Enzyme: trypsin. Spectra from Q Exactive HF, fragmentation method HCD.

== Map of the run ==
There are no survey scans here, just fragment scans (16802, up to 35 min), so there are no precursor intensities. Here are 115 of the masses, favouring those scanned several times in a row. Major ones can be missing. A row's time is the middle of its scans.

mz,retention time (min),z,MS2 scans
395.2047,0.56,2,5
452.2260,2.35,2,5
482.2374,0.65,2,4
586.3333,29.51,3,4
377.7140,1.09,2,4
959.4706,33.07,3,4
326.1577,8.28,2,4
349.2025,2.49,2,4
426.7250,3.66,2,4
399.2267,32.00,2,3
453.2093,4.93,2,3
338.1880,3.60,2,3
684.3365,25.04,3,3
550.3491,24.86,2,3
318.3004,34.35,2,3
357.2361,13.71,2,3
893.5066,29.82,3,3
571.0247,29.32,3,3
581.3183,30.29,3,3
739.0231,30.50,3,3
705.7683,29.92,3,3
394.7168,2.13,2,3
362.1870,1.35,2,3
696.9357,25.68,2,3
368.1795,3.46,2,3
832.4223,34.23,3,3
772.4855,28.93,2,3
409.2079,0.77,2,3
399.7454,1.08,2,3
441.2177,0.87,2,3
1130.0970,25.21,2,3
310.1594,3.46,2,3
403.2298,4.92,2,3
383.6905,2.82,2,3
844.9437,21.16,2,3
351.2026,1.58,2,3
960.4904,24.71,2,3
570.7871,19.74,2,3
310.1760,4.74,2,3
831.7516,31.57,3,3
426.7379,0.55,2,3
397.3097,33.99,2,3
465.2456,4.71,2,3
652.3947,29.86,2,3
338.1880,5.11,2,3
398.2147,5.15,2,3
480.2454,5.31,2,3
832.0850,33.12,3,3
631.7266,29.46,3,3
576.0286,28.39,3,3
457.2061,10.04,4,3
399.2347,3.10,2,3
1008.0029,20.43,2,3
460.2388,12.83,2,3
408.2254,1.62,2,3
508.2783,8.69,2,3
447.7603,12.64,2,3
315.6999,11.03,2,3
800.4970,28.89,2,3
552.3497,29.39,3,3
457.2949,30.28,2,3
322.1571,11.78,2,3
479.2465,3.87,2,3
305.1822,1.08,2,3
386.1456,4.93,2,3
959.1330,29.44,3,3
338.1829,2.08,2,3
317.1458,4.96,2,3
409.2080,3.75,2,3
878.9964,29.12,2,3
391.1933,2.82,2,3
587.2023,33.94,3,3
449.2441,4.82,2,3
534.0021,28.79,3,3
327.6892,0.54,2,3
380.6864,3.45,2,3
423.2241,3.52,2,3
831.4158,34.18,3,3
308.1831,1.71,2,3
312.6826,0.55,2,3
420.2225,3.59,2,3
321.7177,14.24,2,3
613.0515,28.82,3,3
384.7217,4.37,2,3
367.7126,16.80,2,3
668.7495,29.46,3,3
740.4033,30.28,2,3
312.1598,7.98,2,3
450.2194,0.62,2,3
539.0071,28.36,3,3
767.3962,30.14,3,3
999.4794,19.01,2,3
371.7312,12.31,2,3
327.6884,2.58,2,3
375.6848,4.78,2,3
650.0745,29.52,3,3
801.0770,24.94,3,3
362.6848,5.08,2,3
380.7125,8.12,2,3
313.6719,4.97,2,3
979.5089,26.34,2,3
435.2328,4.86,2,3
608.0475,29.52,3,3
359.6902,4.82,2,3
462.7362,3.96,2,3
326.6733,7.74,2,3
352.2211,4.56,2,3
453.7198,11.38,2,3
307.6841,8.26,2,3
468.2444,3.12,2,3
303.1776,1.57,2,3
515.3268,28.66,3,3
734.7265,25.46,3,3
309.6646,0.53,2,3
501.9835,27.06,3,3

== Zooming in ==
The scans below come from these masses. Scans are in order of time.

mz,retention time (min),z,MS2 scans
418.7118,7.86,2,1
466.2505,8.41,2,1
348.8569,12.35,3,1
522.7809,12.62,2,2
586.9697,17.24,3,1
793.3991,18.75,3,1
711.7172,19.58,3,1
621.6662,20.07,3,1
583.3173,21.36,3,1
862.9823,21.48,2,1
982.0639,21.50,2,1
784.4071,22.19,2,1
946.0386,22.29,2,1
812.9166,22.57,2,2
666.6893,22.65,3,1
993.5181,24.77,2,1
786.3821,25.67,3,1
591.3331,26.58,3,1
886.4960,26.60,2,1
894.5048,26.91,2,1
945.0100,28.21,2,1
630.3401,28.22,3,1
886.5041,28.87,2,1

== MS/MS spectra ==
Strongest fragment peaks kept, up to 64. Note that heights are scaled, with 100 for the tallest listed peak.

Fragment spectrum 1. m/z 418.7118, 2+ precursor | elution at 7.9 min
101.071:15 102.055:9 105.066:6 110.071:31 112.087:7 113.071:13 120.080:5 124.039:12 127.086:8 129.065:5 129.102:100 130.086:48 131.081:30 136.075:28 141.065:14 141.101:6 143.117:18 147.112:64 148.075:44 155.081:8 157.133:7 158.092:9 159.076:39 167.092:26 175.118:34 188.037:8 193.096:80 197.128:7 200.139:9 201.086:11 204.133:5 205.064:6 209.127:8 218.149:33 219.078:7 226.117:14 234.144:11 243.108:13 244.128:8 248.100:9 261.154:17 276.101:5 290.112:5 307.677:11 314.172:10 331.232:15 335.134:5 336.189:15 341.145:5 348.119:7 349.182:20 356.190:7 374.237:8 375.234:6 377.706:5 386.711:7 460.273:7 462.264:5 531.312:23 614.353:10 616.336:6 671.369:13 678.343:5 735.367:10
Putative peptide: TGM[Oxidation]AEIAK (99%)
Ions assigned: Imm-E = 102.06; y(1)-H2O = 129.10; y(1)-NH3 = 130.09; a(2) = 131.08; b(2)-H2O = 141.07; y(1) = 147.11; b(2) = 159.08; y(2)-H2O = 200.14; y(2) = 218.15; internal-GM[Oxidation]A = 276.10; internal-AEI = 314.17; y(3) = 331.23; internal-M[Oxidation]AE = 348.12; p-CH4SO²⁺ = 386.71; y(4) = 460.27; y(5) = 531.31; y(7)-CH4SO = 671.37; y(6) = 678.34; y(7) = 735.37

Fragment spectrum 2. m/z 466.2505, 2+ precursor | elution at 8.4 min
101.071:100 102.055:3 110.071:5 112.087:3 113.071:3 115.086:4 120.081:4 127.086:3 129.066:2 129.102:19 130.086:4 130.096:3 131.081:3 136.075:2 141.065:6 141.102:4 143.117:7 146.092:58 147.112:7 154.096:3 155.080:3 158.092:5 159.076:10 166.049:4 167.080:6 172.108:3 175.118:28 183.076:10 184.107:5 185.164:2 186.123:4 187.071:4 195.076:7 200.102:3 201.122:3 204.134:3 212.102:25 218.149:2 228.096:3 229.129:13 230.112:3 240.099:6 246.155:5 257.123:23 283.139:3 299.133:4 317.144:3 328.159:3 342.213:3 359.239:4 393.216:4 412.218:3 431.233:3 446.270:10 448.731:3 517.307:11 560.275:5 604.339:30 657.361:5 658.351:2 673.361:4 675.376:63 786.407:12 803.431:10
Putative peptide: [Carbamidomethyl]-AQASASIAR (85%)
Ions assigned: a(1) = 101.07; Imm-R-NH3 = 112.09; b(1) = 129.07; internal-AS-CO = 131.08; internal-AS-H2O = 141.07; y(1)-NH3 = 158.09; internal-AS = 159.08; internal-QA-CO = 172.11; y(1) = 175.12; internal-QA = 200.10; internal-SI = 201.12; internal-ASA-H2O = 212.10; a(2) = 229.13; internal-ASA = 230.11; b(2)-NH3 = 240.10; y(2) = 246.16; b(2) = 257.12; internal-ASAS = 317.14; b(3) = 328.16; y(3)-NH3 = 342.21; y(3) = 359.24; y(8)-H2O²⁺ = 393.22; y(4) = 446.27; y(5) = 517.31; y(6) = 604.34; y(7)-H2O = 657.36; y(7)-NH3 = 658.35; y(7) = 675.38; y(8)-NH3 = 786.41; y(8) = 803.43

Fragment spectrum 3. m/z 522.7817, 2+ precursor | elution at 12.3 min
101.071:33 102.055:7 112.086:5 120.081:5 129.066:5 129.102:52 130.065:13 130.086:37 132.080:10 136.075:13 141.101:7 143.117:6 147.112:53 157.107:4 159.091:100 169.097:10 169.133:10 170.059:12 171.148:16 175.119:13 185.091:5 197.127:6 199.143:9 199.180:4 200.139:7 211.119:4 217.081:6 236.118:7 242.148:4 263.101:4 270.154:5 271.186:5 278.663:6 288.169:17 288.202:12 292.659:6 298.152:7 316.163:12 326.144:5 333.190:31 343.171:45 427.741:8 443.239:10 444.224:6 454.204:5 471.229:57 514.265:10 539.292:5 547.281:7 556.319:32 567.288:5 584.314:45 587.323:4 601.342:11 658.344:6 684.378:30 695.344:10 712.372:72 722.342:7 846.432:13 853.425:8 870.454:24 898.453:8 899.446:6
Putative peptide: RADQIQWK (95%)
Ions assigned: Imm-Q = 101.07; Imm-R-NH3 = 112.09; y(1)-H2O = 129.10; y(1)-NH3 = 130.09; y(1) = 147.11; Imm-W = 159.09; b(2)-NH3 = 211.12; b(4)²⁺ = 236.12; internal-QI = 242.15; b(5)²⁺ = 292.66; y(2)-NH3 = 316.16; b(3)-NH3 = 326.14; y(2) = 333.19; b(3) = 343.17; y(3)-H2O = 443.24; y(3)-NH3 = 444.22; b(4)-NH3 = 454.20; b(4) = 471.23; p-NH3²⁺ = 514.27; y(4)-H2O = 556.32; b(5)-NH3 = 567.29; b(5) = 584.31; a(6) = 684.38; b(6)-NH3 = 695.34; b(6) = 712.37; a(7) = 870.45; b(7) = 898.45

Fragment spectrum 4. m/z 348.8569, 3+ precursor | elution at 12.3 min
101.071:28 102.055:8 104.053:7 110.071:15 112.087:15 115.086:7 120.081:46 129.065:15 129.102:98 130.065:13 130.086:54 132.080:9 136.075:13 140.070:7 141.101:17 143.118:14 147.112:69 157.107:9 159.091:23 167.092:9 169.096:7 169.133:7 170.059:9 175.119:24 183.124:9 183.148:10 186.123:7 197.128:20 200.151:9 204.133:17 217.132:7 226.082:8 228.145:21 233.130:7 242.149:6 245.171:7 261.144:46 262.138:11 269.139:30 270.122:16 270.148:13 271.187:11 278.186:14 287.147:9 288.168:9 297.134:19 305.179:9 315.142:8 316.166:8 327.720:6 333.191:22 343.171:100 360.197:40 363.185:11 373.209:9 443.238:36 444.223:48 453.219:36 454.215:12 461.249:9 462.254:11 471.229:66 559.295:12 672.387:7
Same neutral mass as scan 3, in a different charge state and at about the same time. Shared peaks include that scan's b(3), b(4), y(1) and y(2).
Putative peptide: RADQIQWK (99%)
Ions assigned: Imm-Q = 101.07; Imm-R-NH3 = 112.09; y(1)-H2O = 129.10; y(1)-NH3 = 130.09; y(1) = 147.11; Imm-W = 159.09; a(2) = 200.15; b(2) = 228.15; y(2)-NH3 = 316.17; y(2) = 333.19; b(3) = 343.17; y(3)-H2O = 443.24; y(3)-NH3 = 444.22; b(4)-H2O = 453.22; y(3) = 461.25; b(4) = 471.23

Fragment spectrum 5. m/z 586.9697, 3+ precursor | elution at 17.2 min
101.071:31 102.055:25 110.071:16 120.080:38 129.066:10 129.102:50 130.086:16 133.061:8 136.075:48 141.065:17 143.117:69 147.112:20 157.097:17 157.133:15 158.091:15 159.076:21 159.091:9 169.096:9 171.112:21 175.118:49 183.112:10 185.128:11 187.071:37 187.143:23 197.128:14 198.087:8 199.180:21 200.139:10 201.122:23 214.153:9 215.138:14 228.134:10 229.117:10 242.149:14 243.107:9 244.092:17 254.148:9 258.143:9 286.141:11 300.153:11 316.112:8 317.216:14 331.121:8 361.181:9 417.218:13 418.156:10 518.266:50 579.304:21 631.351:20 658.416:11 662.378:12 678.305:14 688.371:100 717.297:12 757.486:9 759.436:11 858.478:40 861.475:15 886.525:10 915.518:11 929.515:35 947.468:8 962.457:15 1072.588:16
Putative peptide: ADISSDQIAGIGITNQR (99%)
Ions assigned: Imm-Q = 101.07; y(1)-NH3 = 158.09; a(2) = 159.08; y(1) = 175.12; b(2) = 187.07; internal-GIG = 228.13; internal-IAG = 242.15; b(3) = 300.15; internal-SDQ = 331.12; y(3) = 417.22; internal-SSDQ = 418.16; y(4) = 518.27; y(5) = 631.35; y(6) = 688.37; b(7) = 717.30; y(8) = 858.48; y(9) = 929.52

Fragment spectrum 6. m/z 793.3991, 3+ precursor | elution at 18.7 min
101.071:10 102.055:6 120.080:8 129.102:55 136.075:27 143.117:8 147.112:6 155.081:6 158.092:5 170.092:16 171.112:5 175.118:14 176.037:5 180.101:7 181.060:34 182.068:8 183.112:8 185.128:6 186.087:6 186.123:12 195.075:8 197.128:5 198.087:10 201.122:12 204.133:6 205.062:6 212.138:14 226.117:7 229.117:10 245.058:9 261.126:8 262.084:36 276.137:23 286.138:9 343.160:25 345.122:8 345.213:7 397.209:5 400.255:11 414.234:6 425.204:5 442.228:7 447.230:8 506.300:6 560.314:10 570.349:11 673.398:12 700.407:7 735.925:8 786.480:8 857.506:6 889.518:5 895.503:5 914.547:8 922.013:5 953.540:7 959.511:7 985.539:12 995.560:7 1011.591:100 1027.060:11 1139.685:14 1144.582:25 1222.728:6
Putative peptide: NM[Oxidation]M[Oxidation]GAEELALMKPGSILINASR (90%)
Ions assigned: Imm-E = 102.06; y(1)-NH3 = 158.09; y(1) = 175.12; b(2)-CH4SO = 198.09; b(2)-NH3 = 245.06; b(2) = 262.08; b(3)-CH4SO = 345.12; y(4) = 447.23; y(5) = 560.31; y(6) = 673.40; y(13)²⁺ = 700.41; y(14)²⁺ = 735.93; y(7) = 786.48; y(19)²⁺ = 985.54

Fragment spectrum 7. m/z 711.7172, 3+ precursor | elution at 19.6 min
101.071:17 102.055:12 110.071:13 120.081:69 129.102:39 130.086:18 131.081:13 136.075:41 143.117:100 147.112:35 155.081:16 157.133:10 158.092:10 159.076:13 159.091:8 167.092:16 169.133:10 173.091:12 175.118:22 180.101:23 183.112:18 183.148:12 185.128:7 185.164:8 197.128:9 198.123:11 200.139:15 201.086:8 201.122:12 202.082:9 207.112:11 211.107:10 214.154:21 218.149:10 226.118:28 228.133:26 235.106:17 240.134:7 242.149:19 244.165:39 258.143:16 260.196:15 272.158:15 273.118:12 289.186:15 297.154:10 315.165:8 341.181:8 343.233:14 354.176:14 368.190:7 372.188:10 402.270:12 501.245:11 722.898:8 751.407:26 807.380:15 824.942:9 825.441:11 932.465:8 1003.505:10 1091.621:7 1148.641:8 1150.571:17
Putative peptide: LNSAVFPGAQGGPLEH[Carbamidomethyl]VIAAK (60%); or LNSAVFPGAQGGPLE[Carbamidomethyl]HVIAAK (5%)
The doubt is over which residue is modified.
Ions assigned under the best match: Imm-Q = 101.07; Imm-E = 102.06; Imm-H = 110.07; Imm-F = 120.08; y(1)-H2O = 129.10; y(1)-NH3 = 130.09; y(1) = 147.11; a(2) = 200.14; y(2)-NH3 = 201.12; b(2)-NH3 = 211.11; y(2) = 218.15; internal-PGA = 226.12; b(2) = 228.13; internal-SAV-H2O = 240.13; internal-SAV = 258.14; y(3)-NH3 = 272.16; internal-NSA = 273.12; y(3) = 289.19; b(3)-H2O = 297.15; b(3) = 315.17; internal-PGAQ = 354.18; b(4)-H2O = 368.19; internal-NSAV = 372.19; y(4) = 402.27; y(15)²⁺ = 751.41; y(16)²⁺ = 824.94; y(16)²⁺ M+1 = 825.44; y(10) = 1091.62; y(11) = 1148.64

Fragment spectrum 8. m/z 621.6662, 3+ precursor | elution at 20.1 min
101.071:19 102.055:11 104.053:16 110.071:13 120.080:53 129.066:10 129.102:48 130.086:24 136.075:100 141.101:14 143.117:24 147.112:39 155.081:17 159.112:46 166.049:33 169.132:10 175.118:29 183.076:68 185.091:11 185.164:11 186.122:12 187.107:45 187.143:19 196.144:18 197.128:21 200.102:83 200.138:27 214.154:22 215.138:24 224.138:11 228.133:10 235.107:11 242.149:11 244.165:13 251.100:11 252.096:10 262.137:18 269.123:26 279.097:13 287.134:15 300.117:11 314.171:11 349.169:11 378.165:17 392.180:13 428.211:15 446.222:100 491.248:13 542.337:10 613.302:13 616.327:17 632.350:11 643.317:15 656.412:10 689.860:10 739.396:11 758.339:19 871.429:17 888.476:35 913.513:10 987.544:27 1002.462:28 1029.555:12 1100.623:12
Putative peptide: AQSVVDYLVSK[Carbamidomethyl]GIPSDK (75%)
Ions assigned: Imm-Q = 101.07; y(1)-H2O = 129.10; y(1)-NH3 = 130.09; Imm-Y = 136.08; y(1) = 147.11; internal-SV-CO = 159.11; b(2)-NH3 = 183.08; internal-PS = 185.09; internal-SV = 187.11; b(2) = 200.10; internal-DY-CO = 251.10; y(2) = 262.14; b(3)-H2O = 269.12; internal-DY = 279.10; b(3) = 287.13; internal-PSD = 300.12; internal-VVD = 314.17; y(3) = 349.17; internal-VDY = 378.17; internal-DYL = 392.18; y(4)-H2O = 428.21; y(4) = 446.22; internal-VDYL = 491.25; y(6) = 616.33; y(11)²⁺ = 632.35; y(12)²⁺ = 689.86; y(13)²⁺ = 739.40; y(8) = 888.48; y(9) = 987.54; y(10) = 1100.62

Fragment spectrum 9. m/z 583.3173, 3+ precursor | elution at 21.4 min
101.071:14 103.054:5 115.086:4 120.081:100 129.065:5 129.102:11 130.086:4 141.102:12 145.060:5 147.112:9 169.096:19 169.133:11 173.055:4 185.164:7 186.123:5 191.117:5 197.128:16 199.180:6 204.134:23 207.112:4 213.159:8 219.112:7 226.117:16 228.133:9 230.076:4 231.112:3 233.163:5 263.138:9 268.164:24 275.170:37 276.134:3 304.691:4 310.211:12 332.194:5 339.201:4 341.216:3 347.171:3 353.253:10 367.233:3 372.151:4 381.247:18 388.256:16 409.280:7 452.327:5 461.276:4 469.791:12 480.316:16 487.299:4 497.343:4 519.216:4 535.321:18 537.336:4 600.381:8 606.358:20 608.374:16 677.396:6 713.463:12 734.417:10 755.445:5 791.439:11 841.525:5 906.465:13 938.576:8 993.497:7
Putative peptide: APVIVQFSN[Deamidated]GGAAFIAGK (99%)
Ions assigned: Imm-Q = 101.07; Imm-F = 120.08; internal-GA = 129.07; y(1)-H2O = 129.10; y(1)-NH3 = 130.09; a(2) = 141.10; internal-N[Deamidated]G-CO = 145.06; y(1) = 147.11; b(2) = 169.10; internal-PV-CO = 169.13; internal-N[Deamidated]G = 173.06; internal-VI-CO = 185.16; y(2)-H2O = 186.12; internal-AF-CO = 191.12; internal-PV = 197.13; y(2) = 204.13; internal-VI = 213.16; internal-AF = 219.11; internal-VQ = 228.13; internal-N[Deamidated]GG = 230.08; b(3) = 268.16; y(3) = 275.17; internal-QF = 276.13; internal-PVI = 310.21; internal-AFI = 332.19; y(7)²⁺ = 339.20; internal-IVQ = 341.22; internal-GAAF = 347.17; a(4) = 353.25; b(4) = 381.25; y(4) = 388.26; internal-PVIV = 409.28; b(5) = 480.32; y(5) = 535.32; internal-PVIVQ = 537.34; y(6) = 606.36; b(6) = 608.37; y(7) = 677.40; y(8) = 734.42; b(7) = 755.45; y(9) = 791.44; y(10) = 906.47; y(11) = 993.50

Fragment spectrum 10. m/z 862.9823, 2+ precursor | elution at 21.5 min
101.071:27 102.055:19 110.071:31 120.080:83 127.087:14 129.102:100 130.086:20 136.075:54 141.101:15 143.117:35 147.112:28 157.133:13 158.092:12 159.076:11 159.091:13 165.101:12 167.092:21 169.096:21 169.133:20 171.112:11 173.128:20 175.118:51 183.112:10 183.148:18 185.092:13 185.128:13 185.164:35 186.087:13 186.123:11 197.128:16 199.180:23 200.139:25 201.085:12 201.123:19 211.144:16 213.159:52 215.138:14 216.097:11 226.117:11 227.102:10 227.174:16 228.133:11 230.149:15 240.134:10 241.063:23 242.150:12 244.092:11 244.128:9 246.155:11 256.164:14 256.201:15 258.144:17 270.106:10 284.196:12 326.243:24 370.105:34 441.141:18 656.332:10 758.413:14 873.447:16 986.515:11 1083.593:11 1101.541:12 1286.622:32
Putative peptide: LVLIGQDLDAAQLEAR (99%)
Ions assigned: Imm-Q = 101.07; Imm-E = 102.06; y(1)-NH3 = 158.09; y(1) = 175.12; a(2) = 185.16; b(2) = 213.16; y(2) = 246.16; internal-LIG = 284.20; b(3) = 326.24; y(7) = 758.41; y(8) = 873.45; y(9) = 986.52; y(10) = 1101.54; y(12) = 1286.62

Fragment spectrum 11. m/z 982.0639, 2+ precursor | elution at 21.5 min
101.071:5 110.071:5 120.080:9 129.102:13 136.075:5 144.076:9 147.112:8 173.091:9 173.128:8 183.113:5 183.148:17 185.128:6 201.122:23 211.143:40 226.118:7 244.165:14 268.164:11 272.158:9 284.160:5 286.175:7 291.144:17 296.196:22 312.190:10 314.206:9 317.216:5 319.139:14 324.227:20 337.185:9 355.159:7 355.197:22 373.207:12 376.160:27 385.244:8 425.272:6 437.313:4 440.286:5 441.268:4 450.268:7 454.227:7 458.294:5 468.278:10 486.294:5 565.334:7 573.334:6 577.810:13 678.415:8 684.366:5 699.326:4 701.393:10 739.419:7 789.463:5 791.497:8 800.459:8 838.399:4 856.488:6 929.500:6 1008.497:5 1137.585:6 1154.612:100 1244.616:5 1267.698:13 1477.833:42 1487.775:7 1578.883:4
Putative peptide: LSLATPLLPQEVQQQGLK (99%)
Ions assigned: Imm-Q = 101.07; y(1)-H2O = 129.10; y(1) = 147.11; internal-AT = 173.09; a(2) = 173.13; b(2)-H2O = 183.11; internal-PL-CO = 183.15; internal-LA = 185.13; b(2) = 201.12; internal-PL = 211.14; internal-PQ = 226.12; internal-LAT-H2O = 268.16; internal-SLA = 272.16; internal-LAT = 286.18; b(3)-H2O = 296.20; internal-TPL = 312.19; b(3) = 314.21; y(3) = 317.22; internal-PLL = 324.23; internal-PQE = 355.16; internal-SLAT = 373.21; b(4) = 385.24; internal-TPLL = 425.27; internal-PQEV = 454.23; a(5) = 458.29; b(5)-H2O = 468.28; b(5) = 486.29; b(6)-H2O = 565.33; y(5) = 573.33; y(10)²⁺ = 577.81; b(7)-H2O = 678.42; y(6)-NH3 = 684.37; y(6) = 701.39; y(13)²⁺ = 739.42; b(8)-H2O = 791.50; y(7) = 800.46; y(8) = 929.50; y(10)-NH3 = 1137.59; y(10) = 1154.61; y(11) = 1267.70; y(13) = 1477.83; y(14) = 1578.88

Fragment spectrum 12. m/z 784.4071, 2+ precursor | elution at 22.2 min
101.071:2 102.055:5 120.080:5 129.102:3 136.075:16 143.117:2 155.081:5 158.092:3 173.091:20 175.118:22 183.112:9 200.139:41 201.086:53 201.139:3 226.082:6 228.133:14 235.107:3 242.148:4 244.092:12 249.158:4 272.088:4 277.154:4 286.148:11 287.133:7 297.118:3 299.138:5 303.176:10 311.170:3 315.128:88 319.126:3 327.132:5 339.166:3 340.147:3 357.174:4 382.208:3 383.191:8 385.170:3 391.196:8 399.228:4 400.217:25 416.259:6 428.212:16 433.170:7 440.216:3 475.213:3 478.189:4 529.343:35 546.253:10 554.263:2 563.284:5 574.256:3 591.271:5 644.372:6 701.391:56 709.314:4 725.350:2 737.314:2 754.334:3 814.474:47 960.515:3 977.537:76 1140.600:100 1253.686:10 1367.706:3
Putative peptide: AENIYYIGDLIQR (99%)
Ions assigned: Imm-Q = 101.07; Imm-E = 102.06; Imm-Y = 136.08; y(1)-NH3 = 158.09; a(2) = 173.09; y(1) = 175.12; internal-NI-CO = 200.14; b(2) = 201.09; internal-NI-CO M+1 = 201.14; internal-EN-H2O = 226.08; internal-NI = 228.13; internal-IQ = 242.15; internal-EN = 244.09; internal-IY-CO = 249.16; internal-IY = 277.15; y(2)-NH3 = 286.15; a(3) = 287.13; b(3)-H2O = 297.12; internal-YY-CO = 299.14; y(2) = 303.18; b(3) = 315.13; internal-YY = 327.13; internal-ENI-H2O = 339.17; internal-ENI = 357.17; internal-NIY = 391.20; a(4) = 400.22; y(3) = 416.26; b(4) = 428.21; internal-IYY = 440.22; y(4) = 529.34; a(5) = 563.28; b(5) = 591.27; y(5) = 644.37; y(6) = 701.39; b(6)-NH3 = 737.31; b(6) = 754.33; y(7) = 814.47; y(8)-NH3 = 960.52; y(8) = 977.54; y(9) = 1140.60; y(10) = 1253.69

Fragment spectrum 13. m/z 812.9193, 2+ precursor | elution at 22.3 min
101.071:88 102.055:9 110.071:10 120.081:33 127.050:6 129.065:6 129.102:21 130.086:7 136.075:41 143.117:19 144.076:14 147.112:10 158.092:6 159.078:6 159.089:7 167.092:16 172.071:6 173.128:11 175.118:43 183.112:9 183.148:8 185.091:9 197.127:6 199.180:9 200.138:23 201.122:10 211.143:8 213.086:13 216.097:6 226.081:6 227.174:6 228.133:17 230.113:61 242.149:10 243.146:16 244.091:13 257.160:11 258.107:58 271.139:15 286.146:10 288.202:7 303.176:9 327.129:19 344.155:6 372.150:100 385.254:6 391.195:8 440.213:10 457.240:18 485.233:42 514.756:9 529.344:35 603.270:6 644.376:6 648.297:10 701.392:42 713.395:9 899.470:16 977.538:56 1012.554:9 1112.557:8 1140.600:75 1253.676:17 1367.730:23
Relative to scan 12, this peptide measures about 57.02 Da heavier. Recurring here: that scan's y(1), y(2), y(4), y(5), y(6), y(8), y(9) and y(10). Moved by the same mass: that scan's b(2) to 258.11, b(3) to 372.15, b(4) to 485.23, b(5) to 648.30.
Putative peptide: [Carbamidomethyl]-AENIYYIGDLIQR (85%)
Ions assigned: a(1) = 101.07; Imm-E = 102.06; b(1) = 129.07; Imm-Y = 136.08; y(1)-NH3 = 158.09; y(1) = 175.12; internal-LI-CO = 199.18; internal-NI-CO = 200.14; internal-EN-CO = 216.10; internal-EN-H2O = 226.08; internal-LI = 227.17; internal-NI = 228.13; a(2) = 230.11; internal-IQ = 242.15; internal-EN = 244.09; b(2) = 258.11; y(2) = 303.18; a(3) = 344.16; b(3) = 372.15; internal-NIY = 391.20; a(4) = 457.24; b(4) = 485.23; y(4) = 529.34; y(5) = 644.38; b(5) = 648.30; y(6) = 701.39; y(8) = 977.54; y(9) = 1140.60; y(10) = 1253.68; y(11) = 1367.73

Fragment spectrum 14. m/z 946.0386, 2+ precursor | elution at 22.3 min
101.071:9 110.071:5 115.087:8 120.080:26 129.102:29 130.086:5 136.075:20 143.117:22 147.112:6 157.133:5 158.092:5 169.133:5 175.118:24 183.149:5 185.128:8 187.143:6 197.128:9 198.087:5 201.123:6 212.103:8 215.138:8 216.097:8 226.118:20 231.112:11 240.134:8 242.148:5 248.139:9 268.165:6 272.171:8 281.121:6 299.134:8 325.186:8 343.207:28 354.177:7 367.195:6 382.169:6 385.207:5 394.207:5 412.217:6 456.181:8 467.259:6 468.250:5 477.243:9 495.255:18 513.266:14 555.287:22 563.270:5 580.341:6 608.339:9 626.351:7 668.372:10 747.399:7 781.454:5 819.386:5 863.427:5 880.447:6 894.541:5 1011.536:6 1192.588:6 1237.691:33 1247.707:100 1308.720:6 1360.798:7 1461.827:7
Putative peptide: AGSTLTIPQQLILPDAPR (99%)
Ions assigned: a(2) = 101.07; y(1)-NH3 = 158.09; y(1) = 175.12; b(3)-H2O = 198.09; b(3) = 216.10; y(2) = 272.17; b(4)-H2O = 299.13; y(3) = 343.21; internal-PQQ = 354.18; b(5)-H2O = 412.22; internal-IPQQ = 467.26; b(6)-H2O = 513.27; y(5) = 555.29; internal-PQQLI = 580.34; b(7)-H2O = 626.35; y(6) = 668.37; y(7) = 781.45; y(8) = 894.54; y(11) = 1247.71; y(12) = 1360.80; y(13) = 1461.83

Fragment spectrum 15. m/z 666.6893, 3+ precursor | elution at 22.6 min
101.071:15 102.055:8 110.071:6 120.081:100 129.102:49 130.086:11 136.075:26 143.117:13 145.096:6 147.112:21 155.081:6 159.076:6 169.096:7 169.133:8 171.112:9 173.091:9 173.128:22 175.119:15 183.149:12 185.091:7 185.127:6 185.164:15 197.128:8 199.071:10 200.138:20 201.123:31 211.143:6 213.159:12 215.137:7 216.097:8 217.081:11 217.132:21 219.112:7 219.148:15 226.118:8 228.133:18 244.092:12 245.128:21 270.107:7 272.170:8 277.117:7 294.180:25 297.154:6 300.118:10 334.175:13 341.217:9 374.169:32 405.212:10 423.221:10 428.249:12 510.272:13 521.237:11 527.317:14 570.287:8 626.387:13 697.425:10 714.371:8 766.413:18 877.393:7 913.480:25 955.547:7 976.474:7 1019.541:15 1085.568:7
Putative peptide: ADKLVVATDTAFVPFEFK (99%)
Ions assigned: Imm-E = 102.06; Imm-F = 120.08; y(1)-H2O = 129.10; y(1)-NH3 = 130.09; y(1) = 147.11; a(2) = 159.08; y(2) = 294.18; b(3)-H2O = 297.15; y(5)²⁺ = 334.18; internal-PFE = 374.17; y(3)-H2O = 405.21; y(3) = 423.22; b(4) = 428.25; internal-PFEF = 521.24; b(5) = 527.32; y(4) = 570.29; b(6) = 626.39; b(7) = 697.43; y(6) = 766.41; y(7) = 913.48; b(11) = 1085.57

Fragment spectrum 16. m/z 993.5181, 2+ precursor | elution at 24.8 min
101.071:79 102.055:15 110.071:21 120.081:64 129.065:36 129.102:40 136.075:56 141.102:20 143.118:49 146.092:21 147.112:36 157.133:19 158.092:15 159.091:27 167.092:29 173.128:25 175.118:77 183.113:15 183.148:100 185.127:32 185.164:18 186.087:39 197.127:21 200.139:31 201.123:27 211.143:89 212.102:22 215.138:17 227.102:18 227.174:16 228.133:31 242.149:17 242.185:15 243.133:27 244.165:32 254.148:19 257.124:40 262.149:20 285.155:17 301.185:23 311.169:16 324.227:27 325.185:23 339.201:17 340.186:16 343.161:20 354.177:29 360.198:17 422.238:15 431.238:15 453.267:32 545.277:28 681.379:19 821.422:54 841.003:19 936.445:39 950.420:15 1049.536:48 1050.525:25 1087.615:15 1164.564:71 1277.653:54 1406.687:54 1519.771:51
Putative peptide: AGQPILELDLDYLNANAR (99%)
Ions assigned: a(2) = 101.07; Imm-E = 102.06; b(2) = 129.07; Imm-Y = 136.08; y(1)-NH3 = 158.09; y(1) = 175.12; b(3) = 257.12; internal-PIL = 324.23; internal-QPI = 339.20; b(4) = 354.18; y(3) = 360.20; y(4) = 431.24; internal-PILE = 453.27; y(5) = 545.28; internal-PILELD = 681.38; y(7) = 821.42; y(8) = 936.45; y(9) = 1049.54; y(10) = 1164.56; y(11) = 1277.65; y(12) = 1406.69; y(13) = 1519.77

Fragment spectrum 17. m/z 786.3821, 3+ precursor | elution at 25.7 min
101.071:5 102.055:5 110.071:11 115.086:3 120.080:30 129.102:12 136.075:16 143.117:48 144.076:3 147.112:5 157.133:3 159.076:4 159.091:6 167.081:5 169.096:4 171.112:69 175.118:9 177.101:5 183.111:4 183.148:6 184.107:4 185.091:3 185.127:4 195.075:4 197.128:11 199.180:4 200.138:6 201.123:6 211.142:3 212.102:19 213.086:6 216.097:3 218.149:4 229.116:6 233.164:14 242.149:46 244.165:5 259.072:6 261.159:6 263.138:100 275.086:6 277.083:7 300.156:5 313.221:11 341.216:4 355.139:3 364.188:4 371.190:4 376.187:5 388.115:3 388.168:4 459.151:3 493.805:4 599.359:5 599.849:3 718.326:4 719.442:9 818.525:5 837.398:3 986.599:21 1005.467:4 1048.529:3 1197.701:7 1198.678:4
Putative peptide: VAAVEM[Oxidation]EAAAIAHVC[Carbamidomethyl]HLFGTPF (50%)
Ions assigned: Imm-E = 102.06; Imm-H = 110.07; Imm-F = 120.08; a(2) = 143.12; internal-AI-CO = 157.13; internal-GT = 159.08; b(2) = 171.11; internal-AI = 185.13; internal-VE-CO = 201.12; internal-VE = 229.12; internal-LF-CO = 233.16; b(3) = 242.15; internal-EM[Oxidation]-H2O = 259.07; internal-LF = 261.16; y(2) = 263.14; internal-EM[Oxidation] = 277.08; internal-AVE = 300.16; a(4) = 313.22; b(4) = 341.22; y(3) = 364.19; internal-AAVE = 371.19

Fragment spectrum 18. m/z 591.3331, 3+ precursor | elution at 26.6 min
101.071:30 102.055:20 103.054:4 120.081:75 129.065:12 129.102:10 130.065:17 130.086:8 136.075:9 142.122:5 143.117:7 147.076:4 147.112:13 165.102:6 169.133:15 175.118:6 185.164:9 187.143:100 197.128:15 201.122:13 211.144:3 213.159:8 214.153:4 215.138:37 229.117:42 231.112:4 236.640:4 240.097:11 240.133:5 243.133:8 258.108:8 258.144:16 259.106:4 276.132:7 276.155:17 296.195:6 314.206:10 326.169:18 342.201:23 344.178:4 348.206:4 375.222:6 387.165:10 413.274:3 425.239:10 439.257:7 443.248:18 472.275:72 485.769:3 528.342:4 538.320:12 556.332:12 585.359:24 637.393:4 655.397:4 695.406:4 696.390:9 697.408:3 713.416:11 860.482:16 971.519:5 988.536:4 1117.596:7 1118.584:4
Putative peptide: TIVELVEQFQLPVEK (99%)
Ions assigned: Imm-Q = 101.07; Imm-E = 102.06; Imm-F = 120.08; y(1)-H2O = 129.10; y(1)-NH3 = 130.09; y(1) = 147.11; internal-IV-CO = 185.16; a(2) = 187.14; b(2)-H2O = 197.13; internal-VE-CO = 201.12; internal-LP = 211.14; internal-IV = 213.16; b(2) = 215.14; internal-VE = 229.12; y(4)²⁺ = 236.64; internal-EQ-H2O = 240.10; internal-EL = 243.13; internal-EQ = 258.11; y(2)-H2O = 258.14; internal-QF = 276.13; y(2) = 276.16; b(3)-H2O = 296.20; b(3) = 314.21; internal-PVE = 326.17; internal-IVE = 342.20; y(6)-H2O²⁺ = 348.21; y(3) = 375.22; b(4)-H2O = 425.24; internal-LPVE = 439.26; b(4) = 443.25; y(4) = 472.28; y(8)-H2O²⁺ = 485.77; b(5)-H2O = 538.32; b(5) = 556.33; y(5) = 585.36; b(6)-H2O = 637.39; b(6) = 655.40; y(6)-H2O = 695.41; y(6)-NH3 = 696.39; y(6) = 713.42; y(7) = 860.48; y(8)-NH3 = 971.52; y(8) = 988.54

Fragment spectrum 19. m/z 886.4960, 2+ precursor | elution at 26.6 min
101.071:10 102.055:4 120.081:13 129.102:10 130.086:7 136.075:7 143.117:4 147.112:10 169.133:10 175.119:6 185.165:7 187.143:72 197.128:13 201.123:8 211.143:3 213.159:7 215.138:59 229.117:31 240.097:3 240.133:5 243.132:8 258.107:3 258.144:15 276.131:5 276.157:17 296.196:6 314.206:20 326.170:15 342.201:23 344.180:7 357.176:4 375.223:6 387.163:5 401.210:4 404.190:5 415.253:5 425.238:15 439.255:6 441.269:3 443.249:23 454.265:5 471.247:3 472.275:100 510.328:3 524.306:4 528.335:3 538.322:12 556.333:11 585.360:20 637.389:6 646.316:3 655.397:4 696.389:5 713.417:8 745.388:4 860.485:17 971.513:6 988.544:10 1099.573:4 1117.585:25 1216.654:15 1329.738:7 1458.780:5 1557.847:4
The same neutral mass as scan 18, in a different charge state and at about the same time. Shared peaks include that scan's y(1), y(2), y(3), y(4), y(5), y(6), y(7) and y(8).
Putative peptide: TIVELVEQFQLPVEK (99%)
Ions assigned: Imm-Q = 101.07; Imm-E = 102.06; Imm-F = 120.08; y(1)-H2O = 129.10; y(1)-NH3 = 130.09; y(1) = 147.11; internal-IV-CO = 185.17; a(2) = 187.14; b(2)-H2O = 197.13; internal-VE-CO = 201.12; internal-LP = 211.14; internal-IV = 213.16; b(2) = 215.14; internal-VE = 229.12; internal-EQ-H2O = 240.10; internal-EL = 243.13; internal-EQ = 258.11; y(2)-H2O = 258.14; internal-QF = 276.13; y(2) = 276.16; b(3)-H2O = 296.20; b(3) = 314.21; internal-PVE = 326.17; internal-IVE = 342.20; internal-VEQ = 357.18; y(3) = 375.22; internal-QFQ = 404.19; a(4) = 415.25; b(4)-H2O = 425.24; internal-LPVE = 439.26; internal-VELV = 441.27; b(4) = 443.25; y(4)-H2O = 454.27; internal-ELVE = 471.25; y(4) = 472.28; a(5) = 528.34; b(5)-H2O = 538.32; b(5) = 556.33; y(5) = 585.36; b(6)-H2O = 637.39; b(6) = 655.40; y(6)-NH3 = 696.39; y(6) = 713.42; y(7) = 860.49; y(8)-NH3 = 971.51; y(8) = 988.54; y(9)-H2O = 1099.57; y(9) = 1117.59; y(10) = 1216.65; y(11) = 1329.74; y(12) = 1458.78; y(13) = 1557.85

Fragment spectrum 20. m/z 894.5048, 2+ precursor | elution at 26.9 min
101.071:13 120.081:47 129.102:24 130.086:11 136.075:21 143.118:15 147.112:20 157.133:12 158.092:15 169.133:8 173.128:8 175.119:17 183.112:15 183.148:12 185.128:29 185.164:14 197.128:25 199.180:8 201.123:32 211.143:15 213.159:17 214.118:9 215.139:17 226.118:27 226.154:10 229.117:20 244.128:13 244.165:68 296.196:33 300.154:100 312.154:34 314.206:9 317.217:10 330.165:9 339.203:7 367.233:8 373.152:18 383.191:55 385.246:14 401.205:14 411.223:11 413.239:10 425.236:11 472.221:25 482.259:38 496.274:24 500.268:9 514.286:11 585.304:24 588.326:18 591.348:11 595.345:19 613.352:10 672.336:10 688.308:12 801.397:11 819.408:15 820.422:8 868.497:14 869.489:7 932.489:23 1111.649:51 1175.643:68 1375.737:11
Putative peptide: LADLTVPQM[Oxidation]VLSFIPK (99%)
Ions assigned: Imm-Q = 101.07; Imm-F = 120.08; y(1)-H2O = 129.10; y(1)-NH3 = 130.09; y(1) = 147.11; a(2) = 157.13; b(2) = 185.13; y(2)-H2O = 226.15; y(2) = 244.17; internal-LTV-H2O = 296.20; b(3) = 300.15; internal-DLT-H2O = 312.15; internal-LTV = 314.21; internal-DLT = 330.17; internal-PQM[Oxidation] = 373.15; a(4) = 385.25; internal-ADLT = 401.21; b(4) = 413.24; internal-VPQM[Oxidation] = 472.22; b(5)-H2O = 496.27; b(5) = 514.29; internal-PQM[Oxidation]VL = 585.30; y(10)²⁺ = 588.33; y(5) = 591.35; b(6)-H2O = 595.35; b(6) = 613.35; internal-PQM[Oxidation]VLS = 672.34; y(10)-CH4SO = 1111.65; y(10) = 1175.64

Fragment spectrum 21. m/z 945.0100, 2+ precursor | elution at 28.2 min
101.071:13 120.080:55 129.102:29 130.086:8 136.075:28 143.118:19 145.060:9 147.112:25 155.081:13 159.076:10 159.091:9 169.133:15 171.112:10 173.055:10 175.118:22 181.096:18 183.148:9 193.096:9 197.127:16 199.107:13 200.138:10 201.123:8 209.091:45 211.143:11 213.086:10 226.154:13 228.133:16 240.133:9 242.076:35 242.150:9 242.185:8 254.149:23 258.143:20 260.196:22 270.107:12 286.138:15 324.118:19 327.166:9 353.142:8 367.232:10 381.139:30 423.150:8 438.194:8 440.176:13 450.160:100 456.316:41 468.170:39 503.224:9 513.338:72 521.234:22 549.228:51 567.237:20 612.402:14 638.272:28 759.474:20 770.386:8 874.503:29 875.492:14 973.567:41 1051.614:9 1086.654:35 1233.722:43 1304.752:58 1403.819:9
Putative peptide: EPDGSVAFLVDFVGPVLK (90%)
Ions assigned: Imm-F = 120.08; y(1)-H2O = 129.10; y(1)-NH3 = 130.09; internal-VA-CO = 143.12; internal-GS = 145.06; y(1) = 147.11; internal-GP = 155.08; internal-PV-CO = 169.13; internal-VA = 171.11; internal-DG = 173.06; internal-PV = 197.13; a(2) = 199.11; b(2)-H2O = 209.09; internal-PD = 213.09; internal-SVA-H2O = 240.13; y(2)-H2O = 242.19; internal-VGP = 254.15; internal-SVA = 258.14; y(2) = 260.20; internal-PDG = 270.11; b(3)-H2O = 324.12; internal-GPVL = 367.23; b(4)-H2O = 381.14; y(4) = 456.32; b(5)-H2O = 468.17; y(5) = 513.34; b(6)-H2O = 567.24; y(6) = 612.40; b(7)-H2O = 638.27; y(7) = 759.47; y(8) = 874.50; y(9) = 973.57; y(10) = 1086.65; y(11) = 1233.72; y(12) = 1304.75; y(13) = 1403.82

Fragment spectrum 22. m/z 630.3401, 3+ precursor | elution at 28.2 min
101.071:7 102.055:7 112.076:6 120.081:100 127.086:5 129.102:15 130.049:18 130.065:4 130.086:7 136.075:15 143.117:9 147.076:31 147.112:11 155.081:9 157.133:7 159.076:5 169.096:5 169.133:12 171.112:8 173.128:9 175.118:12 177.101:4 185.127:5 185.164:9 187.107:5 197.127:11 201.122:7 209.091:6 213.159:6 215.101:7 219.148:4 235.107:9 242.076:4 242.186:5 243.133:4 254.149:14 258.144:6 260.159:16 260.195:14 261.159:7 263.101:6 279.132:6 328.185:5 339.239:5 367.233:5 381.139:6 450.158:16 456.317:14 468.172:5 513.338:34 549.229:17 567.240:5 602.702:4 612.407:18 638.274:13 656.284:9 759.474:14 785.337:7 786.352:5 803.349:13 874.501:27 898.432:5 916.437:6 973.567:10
Same neutral mass as scan 21, at another charge and at about the same time. Recurring here: scan 21's y(1), y(2), y(4), y(5), y(6), y(7), y(8) and y(9).
Putative peptide: EPDGSVAFLVDFVGPVLK (99%)
Ions assigned: a(1) = 102.06; Imm-F = 120.08; internal-GP-CO = 127.09; y(1)-H2O = 129.10; y(1)-NH3 = 130.09; internal-VA-CO = 143.12; y(1) = 147.11; internal-GP = 155.08; internal-SV-H2O = 169.10; internal-PV-CO = 169.13; internal-VA = 171.11; internal-LV-CO = 185.16; internal-SV = 187.11; internal-PV = 197.13; b(2)-H2O = 209.09; internal-LV = 213.16; internal-VD = 215.10; internal-DF-CO = 235.11; y(2)-H2O = 242.19; internal-VGP = 254.15; internal-SVA = 258.14; y(2) = 260.20; internal-FL = 261.16; internal-DF = 263.10; internal-LVD = 328.19; internal-GPVL = 367.23; b(4)-H2O = 381.14; y(4) = 456.32; b(5)-H2O = 468.17; y(5) = 513.34; b(6)-H2O = 567.24; y(6) = 612.41; b(7)-H2O = 638.27; b(7) = 656.28; y(7) = 759.47; b(8)-H2O = 785.34; b(8) = 803.35; y(8) = 874.50; b(9)-H2O = 898.43; b(9) = 916.44; y(9) = 973.57

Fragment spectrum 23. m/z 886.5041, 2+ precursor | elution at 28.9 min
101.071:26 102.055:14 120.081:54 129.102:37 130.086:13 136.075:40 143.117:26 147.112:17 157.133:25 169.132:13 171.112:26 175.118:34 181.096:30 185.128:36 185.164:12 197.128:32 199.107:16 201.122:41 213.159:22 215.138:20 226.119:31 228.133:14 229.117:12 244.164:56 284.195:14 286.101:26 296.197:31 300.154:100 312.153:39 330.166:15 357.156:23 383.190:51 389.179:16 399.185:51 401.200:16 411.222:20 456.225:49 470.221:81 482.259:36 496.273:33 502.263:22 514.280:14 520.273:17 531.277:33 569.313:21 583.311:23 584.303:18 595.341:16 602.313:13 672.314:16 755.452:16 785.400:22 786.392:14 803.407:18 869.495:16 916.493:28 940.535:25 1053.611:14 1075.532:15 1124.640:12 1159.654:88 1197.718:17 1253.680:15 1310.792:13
Compared with scan 20, this peptide measures about 16.00 Da lighter. Shared peaks include that scan's b(2), b(3), b(5), y(1) and y(2). Moved by the same mass: that scan's y(10) to 1159.65.
Putative peptide: LADLTVPQMVLSFIPK (85%)
Ions assigned: Imm-Q = 101.07; Imm-F = 120.08; y(1)-H2O = 129.10; y(1)-NH3 = 130.09; y(1) = 147.11; a(2) = 157.13; b(2) = 185.13; y(2) = 244.16; b(3) = 300.15; internal-DLT-H2O = 312.15; internal-DLT = 330.17; internal-PQM = 357.16; internal-ADLT = 401.20; internal-VPQM = 456.23; b(5)-H2O = 496.27; b(5) = 514.28; internal-PQMVL = 569.31; b(6)-H2O = 595.34; y(10) = 1159.65

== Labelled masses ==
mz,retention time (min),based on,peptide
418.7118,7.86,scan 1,TGM[Oxidation]AEIAK
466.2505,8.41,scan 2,[Carbamidomethyl]-AQASASIAR
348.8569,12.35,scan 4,RADQIQWK
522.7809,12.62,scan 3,RADQIQWK
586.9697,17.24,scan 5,ADISSDQIAGIGITNQR
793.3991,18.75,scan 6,NM[Oxidation]M[Oxidation]GAEELALMKPGSILINASR
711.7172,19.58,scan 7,LNSAVFPGAQGGPLEH[Carbamidomethyl]VIAAK (uncertain)
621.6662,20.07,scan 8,AQSVVDYLVSK[Carbamidomethyl]GIPSDK (uncertain)
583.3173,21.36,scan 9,APVIVQFSN[Deamidated]GGAAFIAGK
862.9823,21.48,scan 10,LVLIGQDLDAAQLEAR
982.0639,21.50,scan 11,LSLATPLLPQEVQQQGLK
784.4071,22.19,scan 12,AENIYYIGDLIQR
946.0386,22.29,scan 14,AGSTLTIPQQLILPDAPR
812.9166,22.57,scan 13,[Carbamidomethyl]-AENIYYIGDLIQR
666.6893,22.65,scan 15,ADKLVVATDTAFVPFEFK
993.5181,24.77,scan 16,AGQPILELDLDYLNANAR
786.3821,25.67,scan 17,VAAVEM[Oxidation]EAAAIAHVC[Carbamidomethyl]HLFGTPF (only a guess)
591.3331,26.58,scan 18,TIVELVEQFQLPVEK
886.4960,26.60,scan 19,TIVELVEQFQLPVEK
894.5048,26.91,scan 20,LADLTVPQM[Oxidation]VLSFIPK
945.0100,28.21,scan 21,EPDGSVAFLVDFVGPVLK
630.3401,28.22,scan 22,EPDGSVAFLVDFVGPVLK
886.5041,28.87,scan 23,LADLTVPQMVLSFIPK